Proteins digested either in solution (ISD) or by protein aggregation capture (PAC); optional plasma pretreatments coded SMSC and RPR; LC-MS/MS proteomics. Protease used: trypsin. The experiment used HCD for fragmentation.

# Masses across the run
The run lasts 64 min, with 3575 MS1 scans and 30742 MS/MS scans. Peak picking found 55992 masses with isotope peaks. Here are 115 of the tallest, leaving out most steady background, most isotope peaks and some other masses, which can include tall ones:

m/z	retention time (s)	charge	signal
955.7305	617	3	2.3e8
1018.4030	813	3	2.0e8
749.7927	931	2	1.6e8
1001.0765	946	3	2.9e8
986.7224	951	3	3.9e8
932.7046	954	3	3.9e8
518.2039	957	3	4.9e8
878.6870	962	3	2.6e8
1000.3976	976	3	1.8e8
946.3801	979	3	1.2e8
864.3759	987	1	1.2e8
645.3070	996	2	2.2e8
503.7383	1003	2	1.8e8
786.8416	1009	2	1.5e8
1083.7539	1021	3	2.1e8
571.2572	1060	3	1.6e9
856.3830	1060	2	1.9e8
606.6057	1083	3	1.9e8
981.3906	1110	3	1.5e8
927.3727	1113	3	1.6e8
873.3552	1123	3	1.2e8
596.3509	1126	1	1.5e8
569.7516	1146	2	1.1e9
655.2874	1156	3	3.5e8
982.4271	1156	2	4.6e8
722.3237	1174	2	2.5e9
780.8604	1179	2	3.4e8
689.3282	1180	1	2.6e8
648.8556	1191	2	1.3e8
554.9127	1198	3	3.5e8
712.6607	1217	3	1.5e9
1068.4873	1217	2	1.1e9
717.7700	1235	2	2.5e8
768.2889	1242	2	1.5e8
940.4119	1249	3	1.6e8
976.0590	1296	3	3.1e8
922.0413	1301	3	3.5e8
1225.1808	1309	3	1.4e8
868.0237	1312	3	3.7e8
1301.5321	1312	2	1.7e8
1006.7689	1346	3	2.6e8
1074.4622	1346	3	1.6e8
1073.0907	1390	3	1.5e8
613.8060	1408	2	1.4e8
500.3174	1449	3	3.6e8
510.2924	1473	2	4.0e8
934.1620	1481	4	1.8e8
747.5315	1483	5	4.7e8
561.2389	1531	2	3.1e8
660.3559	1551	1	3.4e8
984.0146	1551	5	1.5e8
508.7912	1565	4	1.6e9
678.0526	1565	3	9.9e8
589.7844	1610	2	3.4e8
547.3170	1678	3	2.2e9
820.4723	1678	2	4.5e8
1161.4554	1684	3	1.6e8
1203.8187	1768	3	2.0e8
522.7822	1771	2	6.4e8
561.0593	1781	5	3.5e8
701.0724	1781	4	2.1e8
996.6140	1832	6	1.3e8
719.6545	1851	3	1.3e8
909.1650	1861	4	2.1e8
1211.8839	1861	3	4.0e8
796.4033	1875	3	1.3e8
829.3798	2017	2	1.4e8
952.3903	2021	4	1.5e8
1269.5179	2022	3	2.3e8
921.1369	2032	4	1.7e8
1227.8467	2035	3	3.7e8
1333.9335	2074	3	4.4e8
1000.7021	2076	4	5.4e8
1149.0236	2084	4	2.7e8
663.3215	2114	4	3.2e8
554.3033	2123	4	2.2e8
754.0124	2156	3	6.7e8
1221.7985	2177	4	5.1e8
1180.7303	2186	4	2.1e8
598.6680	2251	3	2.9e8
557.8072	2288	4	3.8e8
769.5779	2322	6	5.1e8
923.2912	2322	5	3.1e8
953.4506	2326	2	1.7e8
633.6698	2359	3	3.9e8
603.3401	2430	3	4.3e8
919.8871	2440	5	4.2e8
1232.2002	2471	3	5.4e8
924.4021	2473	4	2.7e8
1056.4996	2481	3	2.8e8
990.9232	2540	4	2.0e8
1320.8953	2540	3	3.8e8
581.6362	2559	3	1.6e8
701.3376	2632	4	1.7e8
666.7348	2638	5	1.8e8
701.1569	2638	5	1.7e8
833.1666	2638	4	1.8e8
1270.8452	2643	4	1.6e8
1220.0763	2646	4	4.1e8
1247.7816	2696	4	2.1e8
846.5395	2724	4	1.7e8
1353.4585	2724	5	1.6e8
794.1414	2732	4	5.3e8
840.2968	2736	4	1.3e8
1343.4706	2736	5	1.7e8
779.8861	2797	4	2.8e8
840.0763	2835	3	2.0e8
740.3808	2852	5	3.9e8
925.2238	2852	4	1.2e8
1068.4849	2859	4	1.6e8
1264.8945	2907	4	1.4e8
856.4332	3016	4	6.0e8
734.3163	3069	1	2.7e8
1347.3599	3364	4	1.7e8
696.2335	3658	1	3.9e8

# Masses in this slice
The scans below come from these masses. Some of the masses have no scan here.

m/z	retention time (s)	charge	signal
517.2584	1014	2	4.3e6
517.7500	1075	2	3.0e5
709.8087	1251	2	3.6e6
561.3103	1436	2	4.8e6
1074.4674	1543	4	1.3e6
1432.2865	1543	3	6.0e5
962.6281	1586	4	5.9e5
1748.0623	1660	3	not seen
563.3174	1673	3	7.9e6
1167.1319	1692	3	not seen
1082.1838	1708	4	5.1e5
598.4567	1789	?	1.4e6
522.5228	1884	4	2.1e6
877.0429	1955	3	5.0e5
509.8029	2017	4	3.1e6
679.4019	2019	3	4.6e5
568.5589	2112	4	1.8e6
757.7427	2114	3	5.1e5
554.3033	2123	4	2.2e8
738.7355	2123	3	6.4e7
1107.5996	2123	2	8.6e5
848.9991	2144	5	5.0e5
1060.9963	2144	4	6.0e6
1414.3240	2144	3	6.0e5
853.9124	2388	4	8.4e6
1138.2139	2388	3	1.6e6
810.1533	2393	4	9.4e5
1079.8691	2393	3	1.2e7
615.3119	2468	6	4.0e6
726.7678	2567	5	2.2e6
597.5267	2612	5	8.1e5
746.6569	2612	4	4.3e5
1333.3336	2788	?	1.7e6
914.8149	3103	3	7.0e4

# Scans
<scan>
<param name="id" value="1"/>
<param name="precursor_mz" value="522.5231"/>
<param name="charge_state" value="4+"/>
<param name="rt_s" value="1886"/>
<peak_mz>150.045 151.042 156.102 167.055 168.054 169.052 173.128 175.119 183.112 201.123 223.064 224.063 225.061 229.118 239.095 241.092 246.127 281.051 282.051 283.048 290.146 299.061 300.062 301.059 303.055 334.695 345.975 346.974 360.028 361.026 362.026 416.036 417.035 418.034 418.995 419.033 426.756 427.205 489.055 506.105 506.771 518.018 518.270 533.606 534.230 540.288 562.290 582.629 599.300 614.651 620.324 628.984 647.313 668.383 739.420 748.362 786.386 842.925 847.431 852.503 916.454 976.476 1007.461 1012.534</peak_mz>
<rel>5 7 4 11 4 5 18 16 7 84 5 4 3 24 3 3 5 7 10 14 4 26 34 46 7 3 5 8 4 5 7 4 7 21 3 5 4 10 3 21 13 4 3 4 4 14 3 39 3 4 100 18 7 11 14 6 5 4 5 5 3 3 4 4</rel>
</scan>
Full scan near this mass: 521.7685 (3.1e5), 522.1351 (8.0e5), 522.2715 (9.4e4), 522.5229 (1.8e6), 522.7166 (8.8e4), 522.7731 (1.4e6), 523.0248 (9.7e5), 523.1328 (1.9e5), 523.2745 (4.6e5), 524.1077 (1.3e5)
Top hit: DLLFRDDTVC(cam)LAKLHDR (prob. 99%)
Peak identities: 175.12 is y1; 290.15 is y2; 427.21 is y3; 540.29 is y4; 668.38 is y5; 334.70 is y5^2; 739.42 is y6; 852.50 is y7; 426.76 is y7^2; 1012.53 is y8; 506.77 is y8^2; 533.61 is y13^3; 582.63 is y14^3; 620.32 is y15^3; 229.12 is b2; 976.48 is b8; 201.12 is a2; 518.02 is prec-H2O^4; 518.27 is prec-NH3^4; 534.23 is internal FRDD

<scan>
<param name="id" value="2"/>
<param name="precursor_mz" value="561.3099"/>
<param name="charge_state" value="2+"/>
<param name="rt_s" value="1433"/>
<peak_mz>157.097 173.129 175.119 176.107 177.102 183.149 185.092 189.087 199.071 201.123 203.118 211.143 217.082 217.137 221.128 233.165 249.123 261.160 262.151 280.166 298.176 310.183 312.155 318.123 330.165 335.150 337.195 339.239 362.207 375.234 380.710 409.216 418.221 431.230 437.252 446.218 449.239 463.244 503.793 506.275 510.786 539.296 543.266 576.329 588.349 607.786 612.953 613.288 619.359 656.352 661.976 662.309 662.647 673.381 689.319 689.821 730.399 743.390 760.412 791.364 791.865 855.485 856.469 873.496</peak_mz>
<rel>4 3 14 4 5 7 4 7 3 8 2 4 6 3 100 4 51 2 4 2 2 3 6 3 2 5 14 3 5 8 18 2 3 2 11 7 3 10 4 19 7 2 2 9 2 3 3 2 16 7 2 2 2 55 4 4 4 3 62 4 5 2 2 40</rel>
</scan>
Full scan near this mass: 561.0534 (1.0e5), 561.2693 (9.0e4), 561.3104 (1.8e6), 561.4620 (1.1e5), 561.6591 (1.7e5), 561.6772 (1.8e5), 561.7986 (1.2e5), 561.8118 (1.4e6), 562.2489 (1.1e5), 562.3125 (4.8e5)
Top hit: TFISPIKC(cam)R (prob. 99%)
Peak identities: 175.12 is y1; 335.15 is y2; 463.24 is y3; 576.33 is y4; 673.38 is y5; 337.20 is y5^2; 760.41 is y6; 380.71 is y6^2; 873.50 is y7; 437.25 is y7^2; 510.79 is y8^2; 249.12 is b2; 362.21 is b3; 449.24 is b4; 318.12 is y2-NH3; 446.22 is y3-NH3; 656.35 is y5-NH3; 743.39 is y6-NH3; 855.49 is y7-H2O; 856.47 is y7-NH3; 431.23 is b4-H2O; 221.13 is a2; 157.10 is internal SP-CO; 173.13 is internal IS-CO; 183.15 is internal PI-CO; 185.09 is internal SP; 201.12 is internal IS; 211.14 is internal PI; 233.17 is internal FI-CO; 261.16 is internal FI; 280.17 is internal ISP-H2O; 298.18 is internal ISP; 339.24 is internal PIK

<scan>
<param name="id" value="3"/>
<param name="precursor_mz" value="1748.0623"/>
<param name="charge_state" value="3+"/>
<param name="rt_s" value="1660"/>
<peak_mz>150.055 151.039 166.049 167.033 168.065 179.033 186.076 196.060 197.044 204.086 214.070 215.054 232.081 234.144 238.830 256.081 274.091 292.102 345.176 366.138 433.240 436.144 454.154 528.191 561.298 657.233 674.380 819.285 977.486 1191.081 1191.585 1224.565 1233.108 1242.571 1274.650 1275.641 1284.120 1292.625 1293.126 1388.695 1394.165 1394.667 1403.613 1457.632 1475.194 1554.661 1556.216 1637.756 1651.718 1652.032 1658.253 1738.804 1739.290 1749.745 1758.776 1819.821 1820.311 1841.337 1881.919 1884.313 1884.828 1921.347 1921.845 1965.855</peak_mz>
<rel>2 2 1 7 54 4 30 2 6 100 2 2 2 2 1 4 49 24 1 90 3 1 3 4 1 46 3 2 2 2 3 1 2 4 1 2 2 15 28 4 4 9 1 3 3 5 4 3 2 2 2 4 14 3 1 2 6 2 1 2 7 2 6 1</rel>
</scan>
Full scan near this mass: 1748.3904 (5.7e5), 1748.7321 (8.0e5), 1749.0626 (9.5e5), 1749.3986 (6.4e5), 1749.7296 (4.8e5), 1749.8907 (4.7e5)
Top hit: NN(HexNAc5Hex6NeuAc3)ATVHEQVGGPSLTSDLQAQSK (prob. 90%)
Peak identities: 234.14 is y2; 433.24 is y4; 561.30 is y5; 674.38 is y6; 977.49 is y9; 1274.65 is y12; 1388.70 is y14; 1881.92 is y18; 345.18 is y3-NH3; 168.07 is oxonium HexNAc-2H2O; 186.08 is oxonium HexNAc-H2O; 204.09 is oxonium HexNAc; 274.09 is oxonium NeuAc-H2O; 292.10 is oxonium NeuAc; 366.14 is oxonium HexHexNAc; 528.19 is oxonium Hex2HexNAc; 657.23 is oxonium HexHexNAcNeuAc; 1191.08 is Y0^2; 1292.63 is Y1^2; 1394.17 is Y2^2; 1475.19 is Y3^2; 1556.22 is Y4^2; 1191.59 is Y0^2 M+1; 1293.13 is Y1^2 M+1; 1394.67 is Y2^2 M+1

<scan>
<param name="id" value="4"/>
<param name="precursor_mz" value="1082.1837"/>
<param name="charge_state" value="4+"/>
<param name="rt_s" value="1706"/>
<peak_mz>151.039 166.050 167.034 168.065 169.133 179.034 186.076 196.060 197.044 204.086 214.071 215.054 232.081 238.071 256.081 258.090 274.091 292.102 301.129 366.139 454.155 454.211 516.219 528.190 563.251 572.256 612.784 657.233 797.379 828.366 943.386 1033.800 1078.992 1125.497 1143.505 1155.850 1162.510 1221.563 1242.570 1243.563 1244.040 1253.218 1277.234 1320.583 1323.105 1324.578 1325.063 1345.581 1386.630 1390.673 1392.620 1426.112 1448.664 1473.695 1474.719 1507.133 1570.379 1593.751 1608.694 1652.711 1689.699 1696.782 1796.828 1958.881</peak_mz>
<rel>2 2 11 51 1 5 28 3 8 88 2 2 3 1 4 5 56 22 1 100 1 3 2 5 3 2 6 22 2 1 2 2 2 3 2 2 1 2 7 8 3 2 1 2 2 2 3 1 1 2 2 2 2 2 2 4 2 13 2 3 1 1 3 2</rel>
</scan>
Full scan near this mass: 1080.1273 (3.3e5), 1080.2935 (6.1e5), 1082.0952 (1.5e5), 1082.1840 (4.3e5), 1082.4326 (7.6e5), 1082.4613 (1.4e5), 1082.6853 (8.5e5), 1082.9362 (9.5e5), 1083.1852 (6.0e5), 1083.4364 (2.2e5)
Top hit: unidentified

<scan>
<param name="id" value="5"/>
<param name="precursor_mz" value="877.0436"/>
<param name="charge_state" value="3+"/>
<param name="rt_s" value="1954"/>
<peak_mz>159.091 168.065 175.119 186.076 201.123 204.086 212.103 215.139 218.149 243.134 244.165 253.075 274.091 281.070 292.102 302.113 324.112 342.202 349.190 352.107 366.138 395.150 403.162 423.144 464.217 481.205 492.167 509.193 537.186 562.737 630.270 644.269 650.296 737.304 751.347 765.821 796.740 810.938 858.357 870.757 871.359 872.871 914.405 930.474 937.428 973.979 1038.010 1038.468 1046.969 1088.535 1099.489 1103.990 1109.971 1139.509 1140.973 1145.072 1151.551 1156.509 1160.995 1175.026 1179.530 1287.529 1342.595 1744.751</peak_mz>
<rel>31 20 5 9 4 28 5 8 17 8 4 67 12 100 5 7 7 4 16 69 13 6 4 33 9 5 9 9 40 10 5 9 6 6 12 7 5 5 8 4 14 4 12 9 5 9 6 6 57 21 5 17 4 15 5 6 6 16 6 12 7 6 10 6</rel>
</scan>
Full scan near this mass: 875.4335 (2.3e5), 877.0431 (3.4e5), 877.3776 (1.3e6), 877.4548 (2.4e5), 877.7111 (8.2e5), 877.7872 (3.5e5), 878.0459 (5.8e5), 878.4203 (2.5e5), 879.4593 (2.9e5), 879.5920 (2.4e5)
Top hit: C(pyrocam)HAANPNGRYYWGGQYTWDMAK (prob. 75%)
Peak identities: 218.15 is y2; 349.19 is y3; 464.22 is y4; 650.30 is y5; 751.35 is y6; 914.41 is y7; 1099.49 is y9; 1156.51 is y10; 1342.60 is y11; 1046.97 is y17^2; 1103.99 is y18^2; 1139.51 is y19^2; 1175.03 is y20^2; 281.07 is b2; 352.11 is b3; 423.14 is b4; 537.19 is b5; 481.21 is b9^2; 562.74 is b10^2; 1287.53 is b11; 644.27 is b11^2; 737.30 is b12^2; 765.82 is b13^2; 858.36 is b15^2; 1140.97 is b19^2; 201.12 is y2-NH3; 253.08 is a2; 324.11 is a3; 395.15 is a4; 509.19 is a5; 871.36 is prec-NH3^3; 212.10 is internal NP; 302.11 is internal WD; 403.16 is internal TWD; 159.09 is W immonium

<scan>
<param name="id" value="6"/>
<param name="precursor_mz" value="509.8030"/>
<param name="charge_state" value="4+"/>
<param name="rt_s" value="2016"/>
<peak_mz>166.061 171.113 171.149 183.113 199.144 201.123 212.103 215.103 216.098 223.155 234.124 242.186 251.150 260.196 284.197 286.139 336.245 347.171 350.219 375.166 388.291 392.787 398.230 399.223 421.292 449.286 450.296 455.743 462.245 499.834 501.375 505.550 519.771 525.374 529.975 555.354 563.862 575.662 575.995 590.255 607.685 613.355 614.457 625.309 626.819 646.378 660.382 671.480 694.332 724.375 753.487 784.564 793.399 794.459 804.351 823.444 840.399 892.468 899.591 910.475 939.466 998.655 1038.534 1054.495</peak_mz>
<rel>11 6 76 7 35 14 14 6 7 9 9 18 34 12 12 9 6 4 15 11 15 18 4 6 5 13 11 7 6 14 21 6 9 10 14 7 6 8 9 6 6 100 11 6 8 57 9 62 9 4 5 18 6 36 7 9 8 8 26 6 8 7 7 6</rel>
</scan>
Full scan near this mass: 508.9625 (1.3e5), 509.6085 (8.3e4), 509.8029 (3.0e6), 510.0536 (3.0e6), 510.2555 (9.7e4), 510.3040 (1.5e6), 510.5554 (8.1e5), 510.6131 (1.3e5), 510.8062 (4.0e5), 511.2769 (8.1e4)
Top hit: VVLHPNYSQVDIGLIKLK (prob. 99%)
Peak identities: 260.20 is y2; 388.29 is y3; 501.38 is y4; 614.46 is y5; 671.48 is y6; 336.25 is y6^2; 784.56 is y7; 392.79 is y7^2; 899.59 is y8; 450.30 is y8^2; 998.66 is y9; 499.83 is y9^2; 563.86 is y10^2; 794.46 is y14^2; 529.98 is y14^3; 575.66 is y15^3; 613.36 is y16^3; 646.38 is y17^3; 199.14 is b2; 449.29 is b4; 660.38 is b6; 823.44 is b7; 910.48 is b8; 455.74 is b8^2; 1038.53 is b9; 519.77 is b9^2; 626.82 is b11^2; 242.19 is y2-H2O; 555.35 is y10-NH3^2; 892.47 is b8-H2O; 171.15 is a2; 421.29 is a4; 505.55 is prec-NH3^4; 171.11 is internal IG; 212.10 is internal PN; 215.10 is internal VD; 216.10 is internal SQ; 223.16 is internal LH-CO; 251.15 is internal LH; 284.20 is internal IGL; 286.14 is internal DIG; 350.22 is internal VLH; 375.17 is internal PNY; 399.22 is internal DIGL; 462.25 is internal LHPN; 590.26 is internal PNYSQ; 576.00 is y15^3 M+1

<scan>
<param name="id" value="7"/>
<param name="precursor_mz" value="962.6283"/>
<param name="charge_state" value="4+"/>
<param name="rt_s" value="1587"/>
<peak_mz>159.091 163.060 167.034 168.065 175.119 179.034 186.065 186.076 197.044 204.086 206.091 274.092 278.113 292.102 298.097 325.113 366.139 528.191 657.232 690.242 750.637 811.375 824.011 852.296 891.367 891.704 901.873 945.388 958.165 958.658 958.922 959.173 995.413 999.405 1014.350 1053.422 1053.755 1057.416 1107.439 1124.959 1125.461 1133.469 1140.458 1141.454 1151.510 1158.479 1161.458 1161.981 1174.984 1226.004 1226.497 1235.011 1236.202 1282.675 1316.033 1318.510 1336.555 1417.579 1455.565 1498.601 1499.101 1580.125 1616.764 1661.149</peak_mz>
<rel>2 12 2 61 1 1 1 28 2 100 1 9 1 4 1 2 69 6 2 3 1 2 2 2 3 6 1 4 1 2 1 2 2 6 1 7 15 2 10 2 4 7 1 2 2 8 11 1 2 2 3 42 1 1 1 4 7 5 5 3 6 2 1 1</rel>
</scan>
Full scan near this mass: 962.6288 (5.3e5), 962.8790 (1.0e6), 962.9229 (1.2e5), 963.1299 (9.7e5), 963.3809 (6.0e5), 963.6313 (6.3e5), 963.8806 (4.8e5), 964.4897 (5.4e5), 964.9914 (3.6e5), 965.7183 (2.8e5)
Top hit: YNWSFIHC(cam)PAC(cam)QC(cam)NGHSK plus an N-glycan near 1582 Da; its composition is open (prob. 90%)
Peak identities: 1158.48 is y10; 1318.51 is y11; 1455.57 is y12; 901.87 is y15^2; 278.11 is b2; 811.38 is b6; 1140.46 is y10-H2O; 1141.45 is y10-NH3; 168.07 is oxonium HexNAc-2H2O; 186.08 is oxonium HexNAc-H2O; 204.09 is oxonium HexNAc; 366.14 is oxonium HexHexNAc; 528.19 is oxonium Hex2HexNAc; 891.37 is Y2^3; 945.39 is Y3^3; 999.41 is Y4^3; 1053.42 is Y5^3; 1133.47 is Y0^2; 1235.01 is Y1^2; 1336.56 is Y2^2; 1417.58 is Y3^2; 1498.60 is Y4^2; 298.10 is internal HC(cam); 159.09 is W immonium; 891.70 is Y2^3 M+1; 1053.76 is Y5^3 M+1; 1499.10 is Y4^2 M+1

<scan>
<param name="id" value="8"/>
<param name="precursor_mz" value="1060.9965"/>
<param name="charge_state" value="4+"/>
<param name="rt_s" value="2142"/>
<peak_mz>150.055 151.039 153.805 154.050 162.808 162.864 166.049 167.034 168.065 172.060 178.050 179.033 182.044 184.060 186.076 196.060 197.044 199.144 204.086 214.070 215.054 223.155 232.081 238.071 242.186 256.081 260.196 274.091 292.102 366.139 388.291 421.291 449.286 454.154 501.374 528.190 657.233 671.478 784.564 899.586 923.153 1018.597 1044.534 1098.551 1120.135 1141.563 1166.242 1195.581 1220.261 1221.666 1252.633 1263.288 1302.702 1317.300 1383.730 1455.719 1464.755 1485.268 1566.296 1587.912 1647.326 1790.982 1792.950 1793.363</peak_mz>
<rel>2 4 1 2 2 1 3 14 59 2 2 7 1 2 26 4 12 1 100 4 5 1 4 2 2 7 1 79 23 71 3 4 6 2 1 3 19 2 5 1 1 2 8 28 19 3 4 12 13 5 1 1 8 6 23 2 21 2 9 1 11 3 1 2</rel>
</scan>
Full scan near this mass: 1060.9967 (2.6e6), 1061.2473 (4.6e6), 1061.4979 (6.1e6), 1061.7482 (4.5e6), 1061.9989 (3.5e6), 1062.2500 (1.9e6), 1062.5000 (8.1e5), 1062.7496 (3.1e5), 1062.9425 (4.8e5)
Top hit: VVLHPN(HexNAc4Hex5NeuAc2)YSQVDIGLIKLK (prob. 90%)
Peak identities: 260.20 is y2; 388.29 is y3; 501.37 is y4; 671.48 is y6; 784.56 is y7; 899.59 is y8; 1587.91 is y14; 199.14 is b2; 449.29 is b4; 1252.63 is b11; 242.19 is y2-H2O; 421.29 is a4; 168.07 is oxonium HexNAc-2H2O; 186.08 is oxonium HexNAc-H2O; 204.09 is oxonium HexNAc; 274.09 is oxonium NeuAc-H2O; 292.10 is oxonium NeuAc; 366.14 is oxonium HexHexNAc; 528.19 is oxonium Hex2HexNAc; 657.23 is oxonium HexHexNAcNeuAc; 1018.60 is Y0^2; 1120.14 is Y1^2; 1221.67 is Y2^2; 1302.70 is Y3^2; 1383.73 is Y4^2; 1464.76 is Y5^2

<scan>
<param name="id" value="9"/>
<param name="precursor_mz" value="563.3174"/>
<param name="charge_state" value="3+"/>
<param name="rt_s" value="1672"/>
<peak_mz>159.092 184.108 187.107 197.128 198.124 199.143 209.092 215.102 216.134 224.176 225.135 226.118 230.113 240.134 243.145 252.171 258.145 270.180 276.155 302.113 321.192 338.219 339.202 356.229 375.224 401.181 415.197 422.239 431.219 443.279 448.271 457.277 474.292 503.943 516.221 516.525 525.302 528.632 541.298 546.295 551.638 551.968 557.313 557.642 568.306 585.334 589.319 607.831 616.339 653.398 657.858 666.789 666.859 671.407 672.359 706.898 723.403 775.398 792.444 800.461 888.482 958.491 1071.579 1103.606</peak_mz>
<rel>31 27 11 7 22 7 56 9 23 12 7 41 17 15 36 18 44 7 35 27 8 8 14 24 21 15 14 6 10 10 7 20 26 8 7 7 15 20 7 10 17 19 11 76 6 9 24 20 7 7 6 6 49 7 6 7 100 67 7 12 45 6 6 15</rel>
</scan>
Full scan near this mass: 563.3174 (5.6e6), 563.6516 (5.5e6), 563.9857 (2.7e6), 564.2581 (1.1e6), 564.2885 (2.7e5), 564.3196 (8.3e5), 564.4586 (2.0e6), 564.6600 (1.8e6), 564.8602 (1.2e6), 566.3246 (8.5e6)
Top hit: NKLTQSKIWDVVEK (prob. 99%)
Peak identities: 276.16 is y2; 375.22 is y3; 474.29 is y4; 589.32 is y5; 775.40 is y6; 888.48 is y7; 1103.61 is y9; 616.34 is y10^2; 666.86 is y11^2; 723.40 is y12^2; 525.30 is y13^3; 243.15 is b2; 356.23 is b3; 457.28 is b4; 585.33 is b5; 800.46 is b7; 607.83 is b10^2; 706.90 is b12^2; 258.15 is y2-H2O; 657.86 is y11-H2O^2; 225.14 is b2-H2O; 226.12 is b2-NH3; 338.22 is b3-H2O; 339.20 is b3-NH3; 568.31 is b5-NH3; 448.27 is b8-H2O^2; 557.31 is prec-H2O^3; 557.64 is prec-NH3^3; 187.11 is internal DV-CO; 198.12 is internal SK-H2O; 199.14 is internal VV; 215.10 is internal DV; 216.13 is internal SK; 230.11 is internal TQ; 302.11 is internal WD; 401.18 is internal WDV; 415.20 is internal IWD; 159.09 is W immonium

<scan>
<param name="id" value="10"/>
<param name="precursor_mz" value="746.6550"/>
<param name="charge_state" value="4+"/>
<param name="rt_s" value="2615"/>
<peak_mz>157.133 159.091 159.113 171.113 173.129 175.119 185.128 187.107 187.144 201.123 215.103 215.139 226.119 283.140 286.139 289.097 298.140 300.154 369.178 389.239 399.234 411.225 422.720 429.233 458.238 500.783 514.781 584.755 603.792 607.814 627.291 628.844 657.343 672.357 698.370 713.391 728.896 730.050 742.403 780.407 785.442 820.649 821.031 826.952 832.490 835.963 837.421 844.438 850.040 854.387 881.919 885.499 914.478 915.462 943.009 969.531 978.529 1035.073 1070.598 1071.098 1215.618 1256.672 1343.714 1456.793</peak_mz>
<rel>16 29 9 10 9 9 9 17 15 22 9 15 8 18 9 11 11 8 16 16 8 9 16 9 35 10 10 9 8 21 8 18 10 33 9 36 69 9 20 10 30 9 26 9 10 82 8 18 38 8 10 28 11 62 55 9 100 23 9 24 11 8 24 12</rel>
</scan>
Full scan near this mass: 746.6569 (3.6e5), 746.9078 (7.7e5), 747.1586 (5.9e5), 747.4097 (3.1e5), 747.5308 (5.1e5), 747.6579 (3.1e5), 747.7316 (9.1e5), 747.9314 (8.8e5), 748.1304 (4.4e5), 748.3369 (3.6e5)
Top hit: NGKVGLSGMAIADVTLLSGFHALRADLEK (prob. 90%)
Peak identities: 389.24 is y3; 1256.67 is y11; 628.84 is y11^2; 1343.71 is y12; 672.36 is y12^2; 1456.79 is y13; 728.90 is y13^2; 785.44 is y14^2; 835.96 is y15^2; 885.50 is y16^2; 943.01 is y17^2; 978.53 is y18^2; 1035.07 is y19^2; 1070.60 is y20^2; 399.23 is b4; 713.39 is b8; 844.44 is b9; 422.72 is b9^2; 915.46 is b10; 458.24 is b10^2; 514.78 is b11^2; 607.81 is b13^2; 657.34 is b14^2; 826.95 is y15-H2O^2; 969.53 is y18-H2O^2; 283.14 is b3-NH3; 742.40 is prec-NH3^4; 157.13 is internal AI-CO; 171.11 is internal GL; 173.13 is internal LS-CO; 185.13 is internal AI; 187.11 is internal DV-CO; 187.14 is internal TL-CO; 201.12 is internal LS; 215.10 is internal DV; 215.14 is internal TL; 286.14 is internal ADV; 300.15 is internal IAD; 429.23 is internal DVTL

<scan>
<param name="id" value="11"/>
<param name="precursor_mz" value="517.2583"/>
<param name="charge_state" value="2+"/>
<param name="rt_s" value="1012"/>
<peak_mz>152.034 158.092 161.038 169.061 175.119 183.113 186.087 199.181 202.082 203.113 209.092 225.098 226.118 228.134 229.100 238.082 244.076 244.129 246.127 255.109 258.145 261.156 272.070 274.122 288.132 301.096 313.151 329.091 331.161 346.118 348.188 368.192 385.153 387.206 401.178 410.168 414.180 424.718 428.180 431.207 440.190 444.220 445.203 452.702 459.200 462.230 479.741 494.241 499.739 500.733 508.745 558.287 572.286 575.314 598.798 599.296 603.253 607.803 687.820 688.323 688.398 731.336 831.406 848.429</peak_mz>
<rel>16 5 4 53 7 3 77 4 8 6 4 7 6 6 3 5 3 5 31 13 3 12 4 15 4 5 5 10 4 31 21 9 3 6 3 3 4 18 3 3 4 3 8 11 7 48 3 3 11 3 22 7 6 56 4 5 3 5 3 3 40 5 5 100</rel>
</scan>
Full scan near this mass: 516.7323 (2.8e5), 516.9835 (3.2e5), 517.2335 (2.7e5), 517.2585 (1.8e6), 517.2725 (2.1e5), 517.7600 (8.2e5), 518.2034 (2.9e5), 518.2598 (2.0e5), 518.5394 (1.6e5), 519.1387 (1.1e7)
Top hit: GQC(cam)IINSNK (prob. 99%)
Peak identities: 261.16 is y2; 348.19 is y3; 462.23 is y4; 575.31 is y5; 688.40 is y6; 848.43 is y7; 424.72 is y7^2; 186.09 is b2; 346.12 is b3; 459.20 is b4; 572.29 is b5; 244.13 is y2-NH3; 331.16 is y3-NH3; 444.22 is y4-H2O; 445.20 is y4-NH3; 558.29 is y5-NH3; 831.41 is y7-NH3; 479.74 is y8-H2O^2; 169.06 is b2-NH3; 329.09 is b3-NH3; 158.09 is a2; 431.21 is a4; 508.75 is prec-NH3^2; 202.08 is internal NS; 228.13 is internal IN; 246.13 is internal C(cam)I-CO; 274.12 is internal C(cam)I; 387.21 is internal C(cam)II

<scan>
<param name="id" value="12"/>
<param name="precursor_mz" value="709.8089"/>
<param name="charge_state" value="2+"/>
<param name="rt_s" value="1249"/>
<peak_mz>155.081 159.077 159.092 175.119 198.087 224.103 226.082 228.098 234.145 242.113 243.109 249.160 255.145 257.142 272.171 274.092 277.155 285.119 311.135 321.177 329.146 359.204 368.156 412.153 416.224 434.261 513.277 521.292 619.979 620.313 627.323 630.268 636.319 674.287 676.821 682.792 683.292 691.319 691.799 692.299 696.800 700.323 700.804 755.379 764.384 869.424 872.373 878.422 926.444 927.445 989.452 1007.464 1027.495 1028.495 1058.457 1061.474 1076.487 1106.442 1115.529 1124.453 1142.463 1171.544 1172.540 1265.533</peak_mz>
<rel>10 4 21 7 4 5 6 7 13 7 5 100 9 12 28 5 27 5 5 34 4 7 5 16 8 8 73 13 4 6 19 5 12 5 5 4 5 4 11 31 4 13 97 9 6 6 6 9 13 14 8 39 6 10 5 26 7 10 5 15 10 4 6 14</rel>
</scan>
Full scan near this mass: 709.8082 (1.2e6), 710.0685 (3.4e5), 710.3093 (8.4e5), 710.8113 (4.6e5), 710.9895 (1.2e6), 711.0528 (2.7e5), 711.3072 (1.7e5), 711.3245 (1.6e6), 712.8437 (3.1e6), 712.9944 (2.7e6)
Top hit: unidentified

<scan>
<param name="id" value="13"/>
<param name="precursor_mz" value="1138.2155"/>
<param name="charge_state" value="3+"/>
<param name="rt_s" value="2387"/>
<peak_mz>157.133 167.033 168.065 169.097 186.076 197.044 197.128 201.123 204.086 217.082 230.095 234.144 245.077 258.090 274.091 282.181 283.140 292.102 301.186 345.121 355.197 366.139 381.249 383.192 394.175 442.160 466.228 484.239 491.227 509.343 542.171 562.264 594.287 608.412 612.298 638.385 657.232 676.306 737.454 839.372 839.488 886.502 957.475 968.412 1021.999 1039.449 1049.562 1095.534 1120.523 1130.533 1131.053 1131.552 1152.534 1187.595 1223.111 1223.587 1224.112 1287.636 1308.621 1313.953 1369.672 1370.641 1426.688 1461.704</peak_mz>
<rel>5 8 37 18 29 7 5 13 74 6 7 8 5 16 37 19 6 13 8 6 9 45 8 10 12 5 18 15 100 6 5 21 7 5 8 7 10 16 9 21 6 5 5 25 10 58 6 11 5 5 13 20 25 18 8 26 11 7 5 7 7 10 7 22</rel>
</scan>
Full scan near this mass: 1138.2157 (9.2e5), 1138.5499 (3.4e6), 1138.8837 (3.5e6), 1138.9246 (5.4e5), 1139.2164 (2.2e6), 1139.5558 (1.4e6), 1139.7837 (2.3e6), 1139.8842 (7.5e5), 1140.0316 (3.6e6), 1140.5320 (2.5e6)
Top hit: DLKPAIVKVYDYYETDEFAIAEYNAPC(cam)SK (prob. 99%)
Peak identities: 234.14 is y2; 394.18 is y3; 491.23 is y4; 562.26 is y5; 676.31 is y6; 839.37 is y7; 968.41 is y8; 1039.45 is y9; 1152.53 is y10; 1370.64 is y12; 638.39 is b6; 737.45 is b7; 957.48 is b16^2; 1022.00 is b17^2; 1095.53 is b18^2; 1131.05 is b19^2; 1187.60 is b20^2; 1223.11 is b21^2; 1287.64 is b22^2; 1461.70 is b25^2; 201.12 is a2; 169.10 is internal PA; 217.08 is internal TD; 230.10 is internal PC(cam)-CO; 245.08 is internal DE; 258.09 is internal PC(cam); 282.18 is internal PAI; 283.14 is internal NAP; 345.12 is internal PC(cam)S; 381.25 is internal PAIV; 442.16 is internal YDY; 509.34 is internal PAIVK; 608.41 is internal PAIVKV; 1131.55 is b19^2 M+1

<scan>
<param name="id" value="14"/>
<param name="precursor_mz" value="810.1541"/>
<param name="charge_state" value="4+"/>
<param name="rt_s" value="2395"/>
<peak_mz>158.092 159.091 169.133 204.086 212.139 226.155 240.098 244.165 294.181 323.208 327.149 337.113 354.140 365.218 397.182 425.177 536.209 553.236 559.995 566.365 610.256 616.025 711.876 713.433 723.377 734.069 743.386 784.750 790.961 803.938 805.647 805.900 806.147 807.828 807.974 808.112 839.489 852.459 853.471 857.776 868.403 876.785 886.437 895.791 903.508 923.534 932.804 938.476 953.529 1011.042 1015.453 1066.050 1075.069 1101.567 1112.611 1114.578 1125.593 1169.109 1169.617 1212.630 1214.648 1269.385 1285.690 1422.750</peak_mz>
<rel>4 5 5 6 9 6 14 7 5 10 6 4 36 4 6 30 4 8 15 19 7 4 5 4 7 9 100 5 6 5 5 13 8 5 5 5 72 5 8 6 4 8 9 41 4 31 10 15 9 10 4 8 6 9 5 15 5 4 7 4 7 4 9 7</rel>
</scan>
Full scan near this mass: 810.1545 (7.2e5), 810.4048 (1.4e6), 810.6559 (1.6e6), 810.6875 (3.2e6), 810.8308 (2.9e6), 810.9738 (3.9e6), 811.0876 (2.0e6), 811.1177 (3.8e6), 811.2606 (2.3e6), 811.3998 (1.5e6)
Top hit: (pyro)-QQNAQGGFSSTQDTVVALHALSKYGAATFTR (prob. 99%)
Peak identities: 723.38 is y7; 886.44 is y8; 1101.57 is y10; 1214.65 is y11; 1285.69 is y12; 1422.75 is y13; 711.88 is y13^2; 803.94 is y15^2; 853.47 is y16^2; 953.53 is y18^2; 1011.04 is y19^2; 1075.07 is y20^2; 1125.59 is y21^2; 1169.11 is y22^2; 1212.63 is y23^2; 857.78 is y24^3; 876.79 is y25^3; 895.79 is y26^3; 938.48 is y27^3; 240.10 is b2; 354.14 is b3; 425.18 is b4; 553.24 is b5; 610.26 is b6; 158.09 is y1-NH3; 337.11 is b3-NH3; 536.21 is b5-NH3; 397.18 is a4; 805.65 is prec-H2O^4; 805.90 is prec-NH3^4; 806.15 is prec-NH3^4 M+1; 1169.62 is y22^2 M+1

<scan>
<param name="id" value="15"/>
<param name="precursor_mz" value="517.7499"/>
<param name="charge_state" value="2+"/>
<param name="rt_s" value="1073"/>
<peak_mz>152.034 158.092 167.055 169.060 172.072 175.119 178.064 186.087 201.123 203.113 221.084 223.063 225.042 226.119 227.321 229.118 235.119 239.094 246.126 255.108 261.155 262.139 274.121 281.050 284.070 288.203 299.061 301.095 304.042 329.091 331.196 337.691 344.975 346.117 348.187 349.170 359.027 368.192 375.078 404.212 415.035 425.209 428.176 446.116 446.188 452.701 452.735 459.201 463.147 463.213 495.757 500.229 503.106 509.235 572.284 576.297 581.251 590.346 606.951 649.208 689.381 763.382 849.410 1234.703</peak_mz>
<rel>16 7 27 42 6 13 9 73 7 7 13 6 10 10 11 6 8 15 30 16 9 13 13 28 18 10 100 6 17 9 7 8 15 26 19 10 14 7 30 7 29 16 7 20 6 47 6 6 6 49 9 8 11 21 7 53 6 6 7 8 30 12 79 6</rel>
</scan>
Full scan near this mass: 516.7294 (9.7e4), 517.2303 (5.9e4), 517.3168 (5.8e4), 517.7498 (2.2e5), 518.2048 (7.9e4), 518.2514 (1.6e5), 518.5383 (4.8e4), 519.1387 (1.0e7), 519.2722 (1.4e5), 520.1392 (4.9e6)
Relative to scan 11, the neutral mass is about 0.98 Da heavier. The peaks in common include that scan's b2, b3, b4 and b5. Moved by the same mass: that scan's y2 to 262.14, y3 to 349.17, y4 to 463.21, y5 to 576.30, y6 to 689.38.
Top hit: GQC(cam)IINSN(deam)K (prob. 65%) or GQC(cam)IIN(deam)SNK (prob. 30%)
The doubt is over which residue is modified.
Peak identities, taking the likeliest candidate: 262.14 is y2; 349.17 is y3; 463.21 is y4; 576.30 is y5; 689.38 is y6; 849.41 is y7; 425.21 is y7^2; 186.09 is b2; 346.12 is b3; 459.20 is b4; 572.28 is b5; 446.19 is y4-NH3; 169.06 is b2-NH3; 329.09 is b3-NH3; 158.09 is a2; 509.24 is prec-NH3^2

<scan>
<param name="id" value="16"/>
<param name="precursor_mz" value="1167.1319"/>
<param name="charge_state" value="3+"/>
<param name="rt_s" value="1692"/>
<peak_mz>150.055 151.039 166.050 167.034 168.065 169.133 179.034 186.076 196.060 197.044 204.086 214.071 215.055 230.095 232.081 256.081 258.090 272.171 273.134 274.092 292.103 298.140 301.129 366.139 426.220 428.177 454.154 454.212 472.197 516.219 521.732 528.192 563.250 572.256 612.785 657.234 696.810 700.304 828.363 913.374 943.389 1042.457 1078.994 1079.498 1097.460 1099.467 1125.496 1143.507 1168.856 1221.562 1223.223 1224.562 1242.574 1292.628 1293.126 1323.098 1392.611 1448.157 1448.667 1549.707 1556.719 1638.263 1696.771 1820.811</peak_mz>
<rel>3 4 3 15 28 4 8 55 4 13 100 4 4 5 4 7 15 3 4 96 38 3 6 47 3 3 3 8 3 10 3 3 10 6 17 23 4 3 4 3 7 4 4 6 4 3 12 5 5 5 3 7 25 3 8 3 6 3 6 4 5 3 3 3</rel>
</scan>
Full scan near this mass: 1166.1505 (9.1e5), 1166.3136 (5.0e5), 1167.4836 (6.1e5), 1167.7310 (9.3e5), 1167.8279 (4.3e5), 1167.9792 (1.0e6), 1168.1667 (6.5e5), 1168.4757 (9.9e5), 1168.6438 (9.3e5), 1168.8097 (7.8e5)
Top hit: unassigned

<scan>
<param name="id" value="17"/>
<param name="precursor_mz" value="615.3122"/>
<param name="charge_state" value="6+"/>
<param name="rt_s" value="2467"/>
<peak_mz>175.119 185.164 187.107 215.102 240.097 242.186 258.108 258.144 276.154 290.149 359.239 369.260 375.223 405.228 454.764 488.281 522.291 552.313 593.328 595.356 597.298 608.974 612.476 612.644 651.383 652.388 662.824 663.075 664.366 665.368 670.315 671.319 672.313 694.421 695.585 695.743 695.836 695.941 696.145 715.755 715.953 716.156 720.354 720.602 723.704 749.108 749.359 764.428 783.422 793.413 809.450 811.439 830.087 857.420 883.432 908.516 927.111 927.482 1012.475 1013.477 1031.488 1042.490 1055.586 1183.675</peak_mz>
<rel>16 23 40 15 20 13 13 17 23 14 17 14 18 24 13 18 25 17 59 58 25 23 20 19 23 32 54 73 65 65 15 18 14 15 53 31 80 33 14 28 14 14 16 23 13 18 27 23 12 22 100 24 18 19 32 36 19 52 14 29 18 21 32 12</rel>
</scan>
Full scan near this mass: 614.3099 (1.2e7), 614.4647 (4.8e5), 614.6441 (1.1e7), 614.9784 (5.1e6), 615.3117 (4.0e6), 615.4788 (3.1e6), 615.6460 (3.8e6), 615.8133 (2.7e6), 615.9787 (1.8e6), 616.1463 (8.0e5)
Top hit: LVRPEVDVMC(cam)TAFHDNEETFLKKYLYEIAR (prob. 99%)
Peak identities: 175.12 is y1; 359.24 is y3; 488.28 is y4; 764.43 is y6; 927.48 is y7; 1055.59 is y8; 1183.68 is y9; 723.70 is y17^3; 830.09 is y20^3; 883.43 is y21^3; 927.11 is y22^3; 1031.49 is y25^3; 369.26 is b3; 595.36 is b5; 694.42 is b6; 809.45 is b7; 405.23 is b7^2; 908.52 is b8; 454.76 is b8^2; 185.16 is a2; 612.48 is prec-NH3^6; 612.64 is prec-NH3^6 M+1

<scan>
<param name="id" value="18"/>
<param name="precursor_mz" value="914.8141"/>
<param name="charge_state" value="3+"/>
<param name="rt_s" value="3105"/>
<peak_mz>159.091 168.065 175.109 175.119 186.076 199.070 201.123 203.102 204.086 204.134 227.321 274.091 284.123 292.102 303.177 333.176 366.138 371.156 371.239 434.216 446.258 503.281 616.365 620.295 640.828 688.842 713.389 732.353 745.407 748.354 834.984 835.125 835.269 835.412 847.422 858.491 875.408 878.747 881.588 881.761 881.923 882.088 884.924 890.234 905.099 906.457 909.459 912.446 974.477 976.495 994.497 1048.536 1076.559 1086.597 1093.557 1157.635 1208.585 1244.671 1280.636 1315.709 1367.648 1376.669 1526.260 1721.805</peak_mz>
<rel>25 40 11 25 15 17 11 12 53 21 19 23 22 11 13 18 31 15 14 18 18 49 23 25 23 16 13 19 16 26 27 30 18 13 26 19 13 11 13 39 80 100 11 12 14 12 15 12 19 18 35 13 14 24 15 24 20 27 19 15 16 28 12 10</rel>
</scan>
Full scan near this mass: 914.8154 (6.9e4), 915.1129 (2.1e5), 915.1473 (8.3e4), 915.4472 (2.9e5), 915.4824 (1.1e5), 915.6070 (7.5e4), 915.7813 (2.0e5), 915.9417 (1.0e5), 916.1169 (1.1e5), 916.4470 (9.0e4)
Top hit: ESMLKTTLTAFGFASADLIEIGLEGK (prob. 99%)
Peak identities: 204.13 is y2; 333.18 is y3; 446.26 is y4; 503.28 is y5; 616.37 is y6; 745.41 is y7; 858.49 is y8; 1086.60 is y10; 1157.64 is y11; 1244.67 is y12; 1315.71 is y13; 1076.56 is b10; 640.83 is b12^2; 199.07 is b2-H2O

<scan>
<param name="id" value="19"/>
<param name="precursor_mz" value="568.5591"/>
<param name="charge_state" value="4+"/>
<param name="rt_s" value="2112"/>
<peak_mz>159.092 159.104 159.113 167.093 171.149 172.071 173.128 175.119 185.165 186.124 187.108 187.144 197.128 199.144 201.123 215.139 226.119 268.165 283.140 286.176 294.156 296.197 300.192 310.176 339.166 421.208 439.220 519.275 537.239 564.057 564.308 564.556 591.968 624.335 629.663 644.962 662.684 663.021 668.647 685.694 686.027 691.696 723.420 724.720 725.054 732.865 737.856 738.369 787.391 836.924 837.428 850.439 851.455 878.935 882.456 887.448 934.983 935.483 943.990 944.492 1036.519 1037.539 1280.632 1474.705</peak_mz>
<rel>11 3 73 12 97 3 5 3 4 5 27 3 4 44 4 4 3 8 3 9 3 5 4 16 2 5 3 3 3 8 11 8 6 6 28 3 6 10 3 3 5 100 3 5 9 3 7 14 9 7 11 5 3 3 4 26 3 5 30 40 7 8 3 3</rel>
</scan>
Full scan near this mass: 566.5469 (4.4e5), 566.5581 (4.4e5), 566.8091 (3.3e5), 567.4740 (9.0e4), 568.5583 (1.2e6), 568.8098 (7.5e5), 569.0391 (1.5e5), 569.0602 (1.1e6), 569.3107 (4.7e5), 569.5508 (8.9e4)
Top hit: VVSVLTVVH(cam)QDWLNGKEYK (prob. 85%)
Peak identities: 310.18 is y2; 439.22 is y3; 624.34 is y5; 851.46 is y7; 1037.54 is y8; 519.28 is y8^2; 1280.63 is y10; 1474.71 is y11; 737.86 is y11^2; 787.39 is y12^2; 836.92 is y13^2; 887.45 is y14^2; 591.97 is y14^3; 943.99 is y15^2; 629.66 is y15^3; 662.68 is y16^3; 691.70 is y17^3; 724.72 is y18^3; 199.14 is b2; 286.18 is b3; 421.21 is y3-H2O; 878.94 is y14-NH3^2; 934.98 is y15-H2O^2; 935.48 is y15-NH3^2; 268.17 is b3-H2O; 171.15 is a2; 564.06 is prec-H2O^4; 159.11 is internal VS-CO; 172.07 is internal NG; 173.13 is internal TV-CO; 186.12 is internal GK; 187.11 is internal VS; 187.14 is internal LT-CO; 197.13 is internal LT-H2O; 201.12 is internal TV; 215.14 is internal LT; 294.16 is internal VH(cam); 300.19 is internal SVL; 537.24 is internal VH(cam)QD; 159.09 is W immonium; 564.31 is prec-H2O^4 M+1; 564.56 is prec-H2O^4 M+2; 663.02 is y16^3 M+1; 725.05 is y18^3 M+1; 837.43 is y13^2 M+1; 944.49 is y15^2 M+1

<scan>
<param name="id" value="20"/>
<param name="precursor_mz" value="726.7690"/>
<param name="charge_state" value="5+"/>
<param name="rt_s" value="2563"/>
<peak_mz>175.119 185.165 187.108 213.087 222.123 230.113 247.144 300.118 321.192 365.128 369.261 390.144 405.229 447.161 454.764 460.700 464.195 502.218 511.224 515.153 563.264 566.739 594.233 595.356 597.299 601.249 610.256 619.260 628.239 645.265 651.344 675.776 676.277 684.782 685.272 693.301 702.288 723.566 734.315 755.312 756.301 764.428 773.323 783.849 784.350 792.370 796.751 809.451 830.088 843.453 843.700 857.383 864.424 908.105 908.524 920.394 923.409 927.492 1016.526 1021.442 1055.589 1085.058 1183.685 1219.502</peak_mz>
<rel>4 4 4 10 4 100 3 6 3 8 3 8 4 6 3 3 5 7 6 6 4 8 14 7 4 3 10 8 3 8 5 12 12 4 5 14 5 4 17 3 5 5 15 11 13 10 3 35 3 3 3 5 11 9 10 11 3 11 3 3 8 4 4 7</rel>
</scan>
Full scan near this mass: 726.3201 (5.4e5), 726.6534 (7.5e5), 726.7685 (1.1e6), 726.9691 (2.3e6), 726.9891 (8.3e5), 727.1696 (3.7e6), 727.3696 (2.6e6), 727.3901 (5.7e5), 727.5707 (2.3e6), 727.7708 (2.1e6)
Against scan 17, the neutral mass is about 57.02 Da lighter. The peaks in common include scan 17's b8, b8^2, y1, y6, y7, y8, y9 and y20^3. Shifted by that mass, divided by the ion's charge: scan 17's y21^3 to 864.42, y22^3 to 908.11.
Top hit: LVRPEVDVMCTAFHDNEETFLKKYLYEIAR (prob. 90%)
Peak identities: 175.12 is y1; 651.34 is y5; 764.43 is y6; 927.49 is y7; 1055.59 is y8; 1183.69 is y9; 1016.53 is y16^2; 1085.06 is y17^2; 830.09 is y20^3; 864.42 is y21^3; 908.11 is y22^3; 369.26 is b3; 595.36 is b5; 809.45 is b7; 405.23 is b7^2; 908.52 is b8; 454.76 is b8^2; 185.17 is a2

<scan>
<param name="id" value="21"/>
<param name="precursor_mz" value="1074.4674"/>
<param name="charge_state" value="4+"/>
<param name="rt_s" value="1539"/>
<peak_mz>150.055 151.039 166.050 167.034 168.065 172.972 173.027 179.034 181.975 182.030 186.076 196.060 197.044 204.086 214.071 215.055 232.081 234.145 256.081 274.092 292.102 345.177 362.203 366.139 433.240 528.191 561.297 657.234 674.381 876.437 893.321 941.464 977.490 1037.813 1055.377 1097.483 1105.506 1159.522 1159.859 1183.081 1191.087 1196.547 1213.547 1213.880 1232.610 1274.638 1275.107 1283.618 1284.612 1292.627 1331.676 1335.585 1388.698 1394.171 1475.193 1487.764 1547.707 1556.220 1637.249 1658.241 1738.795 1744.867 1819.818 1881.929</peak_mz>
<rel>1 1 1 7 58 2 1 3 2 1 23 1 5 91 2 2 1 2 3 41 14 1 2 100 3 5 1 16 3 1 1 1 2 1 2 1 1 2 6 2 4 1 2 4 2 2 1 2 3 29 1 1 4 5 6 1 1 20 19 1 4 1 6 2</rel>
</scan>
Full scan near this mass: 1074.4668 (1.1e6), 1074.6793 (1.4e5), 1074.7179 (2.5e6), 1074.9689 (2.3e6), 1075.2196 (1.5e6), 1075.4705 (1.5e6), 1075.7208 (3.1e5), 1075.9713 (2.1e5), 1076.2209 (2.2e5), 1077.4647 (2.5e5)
Top hit: NN(HexNAc4Hex5NeuAc1)ATVHEQVGGPSLTSDLQAQSK (prob. 90%)
Peak identities: 234.15 is y2; 362.20 is y3; 433.24 is y4; 561.30 is y5; 674.38 is y6; 876.44 is y8; 977.49 is y9; 1331.68 is y13; 1388.70 is y14; 1487.76 is y15; 1744.87 is y17; 1881.93 is y18; 941.46 is y18^2; 345.18 is y3-NH3; 168.07 is oxonium HexNAc-2H2O; 186.08 is oxonium HexNAc-H2O; 204.09 is oxonium HexNAc; 274.09 is oxonium NeuAc-H2O; 292.10 is oxonium NeuAc; 366.14 is oxonium HexHexNAc; 528.19 is oxonium Hex2HexNAc; 657.23 is oxonium HexHexNAcNeuAc; 1037.81 is Y4^3; 1191.09 is Y0^2; 1292.63 is Y1^2; 1394.17 is Y2^2; 1475.19 is Y3^2; 1556.22 is Y4^2; 1637.25 is Y5^2

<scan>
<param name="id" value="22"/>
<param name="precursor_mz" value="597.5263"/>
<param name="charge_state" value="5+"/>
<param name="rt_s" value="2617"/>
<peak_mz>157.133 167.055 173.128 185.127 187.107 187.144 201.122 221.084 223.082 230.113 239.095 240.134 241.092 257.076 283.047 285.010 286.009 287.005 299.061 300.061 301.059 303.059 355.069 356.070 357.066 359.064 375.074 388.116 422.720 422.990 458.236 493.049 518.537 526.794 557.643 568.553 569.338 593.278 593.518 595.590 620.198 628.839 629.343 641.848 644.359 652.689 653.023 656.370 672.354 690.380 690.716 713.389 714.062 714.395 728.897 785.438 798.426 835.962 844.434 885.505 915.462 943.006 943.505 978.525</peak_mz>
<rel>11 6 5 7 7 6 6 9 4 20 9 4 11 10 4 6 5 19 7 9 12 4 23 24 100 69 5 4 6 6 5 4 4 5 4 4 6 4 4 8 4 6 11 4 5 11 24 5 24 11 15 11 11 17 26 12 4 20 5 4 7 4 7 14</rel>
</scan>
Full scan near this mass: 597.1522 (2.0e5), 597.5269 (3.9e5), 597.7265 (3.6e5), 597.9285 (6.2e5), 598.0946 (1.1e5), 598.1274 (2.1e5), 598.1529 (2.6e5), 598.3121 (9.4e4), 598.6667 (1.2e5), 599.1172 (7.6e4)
Same neutral mass as scan 10, in a different charge state and at about the same time. The peaks in common include that scan's y11^2, y12^2, y13^2, y14^2, y15^2, y16^2, y17^2 and y18^2.
Top hit: NGKVGLSGMAIADVTLLSGFHALRADLEK (prob. 99%)
Peak identities: 526.79 is y9^2; 628.84 is y11^2; 672.35 is y12^2; 728.90 is y13^2; 785.44 is y14^2; 835.96 is y15^2; 557.64 is y15^3; 885.51 is y16^2; 943.01 is y17^2; 978.53 is y18^2; 652.69 is y18^3; 690.38 is y19^3; 714.06 is y20^3; 569.34 is b6; 656.37 is b7; 713.39 is b8; 844.43 is b9; 422.72 is b9^2; 915.46 is b10; 458.24 is b10^2; 653.02 is y18^3 M+1; 690.72 is y19^3 M+1; 714.40 is y20^3 M+1; 943.51 is y17^2 M+1

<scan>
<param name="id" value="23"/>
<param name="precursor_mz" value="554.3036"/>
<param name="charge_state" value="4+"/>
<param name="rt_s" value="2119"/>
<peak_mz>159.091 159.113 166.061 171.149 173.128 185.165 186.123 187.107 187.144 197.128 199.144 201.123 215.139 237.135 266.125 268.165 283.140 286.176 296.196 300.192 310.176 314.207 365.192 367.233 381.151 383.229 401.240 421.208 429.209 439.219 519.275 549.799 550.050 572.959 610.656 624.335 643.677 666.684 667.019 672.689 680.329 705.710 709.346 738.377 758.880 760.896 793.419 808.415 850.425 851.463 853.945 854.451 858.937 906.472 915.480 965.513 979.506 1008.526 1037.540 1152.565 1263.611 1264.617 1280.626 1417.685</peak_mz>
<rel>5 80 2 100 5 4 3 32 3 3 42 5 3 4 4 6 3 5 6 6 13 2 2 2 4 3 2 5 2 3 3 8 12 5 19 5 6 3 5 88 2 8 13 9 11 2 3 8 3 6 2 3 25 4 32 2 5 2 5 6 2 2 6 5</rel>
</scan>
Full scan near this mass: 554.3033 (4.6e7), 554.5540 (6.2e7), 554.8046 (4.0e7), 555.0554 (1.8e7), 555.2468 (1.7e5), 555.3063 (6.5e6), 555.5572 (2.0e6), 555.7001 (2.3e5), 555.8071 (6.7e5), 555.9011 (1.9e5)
Relative to scan 19, this peptide measures about 57.02 Da lighter. Recurring here: scan 19's b3, y2, y3, y5, y7, y8, y8^2 and y10. Moved by the same mass, divided by the ion's charge: that scan's y11 to 1417.69, y11^2 to 709.35, y12^2 to 758.88, y13^2 to 808.42, y14^2 to 858.94.
Top hit: VVSVLTVVHQDWLNGKEYK (prob. 99%)
Peak identities: 310.18 is y2; 439.22 is y3; 624.34 is y5; 738.38 is y6; 851.46 is y7; 1037.54 is y8; 519.28 is y8^2; 1152.57 is y9; 1280.63 is y10; 1417.69 is y11; 709.35 is y11^2; 758.88 is y12^2; 808.42 is y13^2; 858.94 is y14^2; 572.96 is y14^3; 915.48 is y15^2; 610.66 is y15^3; 643.68 is y16^3; 1008.53 is y17^2; 672.69 is y17^3; 705.71 is y18^3; 199.14 is b2; 286.18 is b3; 421.21 is y3-H2O; 850.43 is y14-NH3^2; 906.47 is y15-H2O^2; 268.17 is b3-H2O; 367.23 is b4-H2O; 171.15 is a2; 549.80 is prec-H2O^4; 550.05 is prec-NH3^4; 159.11 is internal VS-CO; 173.13 is internal TV-CO; 186.12 is internal GK; 187.11 is internal VS; 187.14 is internal LT-CO; 197.13 is internal LT-H2O; 201.12 is internal TV; 215.14 is internal LT; 237.14 is internal VH; 266.13 is internal HQ; 296.20 is internal VLT-H2O; 300.19 is internal SVL; 314.21 is internal VLT; 365.19 is internal VHQ; 381.15 is internal HQD; 401.24 is internal SVLT; 429.21 is internal NGKE; 159.09 is W immonium

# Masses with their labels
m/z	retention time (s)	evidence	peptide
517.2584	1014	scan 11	GQC(cam)IINSNK
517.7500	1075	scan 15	GQC(cam)IINSN(deam)K (site uncertain)
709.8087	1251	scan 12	unknown
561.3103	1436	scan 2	TFISPIKC(cam)R
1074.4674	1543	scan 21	NN(HexNAc4Hex5NeuAc1)ATVHEQVGGPSLTSDLQAQSK
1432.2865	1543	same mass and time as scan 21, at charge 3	NN(HexNAc4Hex5NeuAc1)ATVHEQVGGPSLTSDLQAQSK
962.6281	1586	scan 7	YNWSFIHC(cam)PAC(cam)QC(cam)NGHSK with an N-glycan of about 1582 Da, composition not settled
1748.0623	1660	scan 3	NN(HexNAc5Hex6NeuAc3)ATVHEQVGGPSLTSDLQAQSK
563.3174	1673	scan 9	NKLTQSKIWDVVEK
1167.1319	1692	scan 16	unknown
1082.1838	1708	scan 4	unknown
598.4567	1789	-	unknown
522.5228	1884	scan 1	DLLFRDDTVC(cam)LAKLHDR
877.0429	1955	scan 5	C(pyrocam)HAANPNGRYYWGGQYTWDMAK (uncertain)
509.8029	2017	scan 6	VVLHPNYSQVDIGLIKLK
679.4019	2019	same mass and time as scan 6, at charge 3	VVLHPNYSQVDIGLIKLK
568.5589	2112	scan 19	VVSVLTVVH(cam)QDWLNGKEYK
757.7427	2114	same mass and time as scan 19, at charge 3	VVSVLTVVH(cam)QDWLNGKEYK
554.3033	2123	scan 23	VVSVLTVVHQDWLNGKEYK
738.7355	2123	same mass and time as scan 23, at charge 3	VVSVLTVVHQDWLNGKEYK
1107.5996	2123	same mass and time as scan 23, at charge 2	VVSVLTVVHQDWLNGKEYK
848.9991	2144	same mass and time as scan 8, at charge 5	VVLHPN(HexNAc4Hex5NeuAc2)YSQVDIGLIKLK
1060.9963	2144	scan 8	VVLHPN(HexNAc4Hex5NeuAc2)YSQVDIGLIKLK
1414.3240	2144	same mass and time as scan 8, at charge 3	VVLHPN(HexNAc4Hex5NeuAc2)YSQVDIGLIKLK
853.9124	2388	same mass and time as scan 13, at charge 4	DLKPAIVKVYDYYETDEFAIAEYNAPC(cam)SK
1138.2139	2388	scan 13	DLKPAIVKVYDYYETDEFAIAEYNAPC(cam)SK
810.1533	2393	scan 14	(pyro)-QQNAQGGFSSTQDTVVALHALSKYGAATFTR
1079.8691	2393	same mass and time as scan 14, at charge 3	(pyro)-QQNAQGGFSSTQDTVVALHALSKYGAATFTR
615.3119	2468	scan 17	LVRPEVDVMC(cam)TAFHDNEETFLKKYLYEIAR
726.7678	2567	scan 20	LVRPEVDVMCTAFHDNEETFLKKYLYEIAR
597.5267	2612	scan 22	NGKVGLSGMAIADVTLLSGFHALRADLEK
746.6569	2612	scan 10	NGKVGLSGMAIADVTLLSGFHALRADLEK
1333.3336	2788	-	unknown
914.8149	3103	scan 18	ESMLKTTLTAFGFASADLIEIGLEGK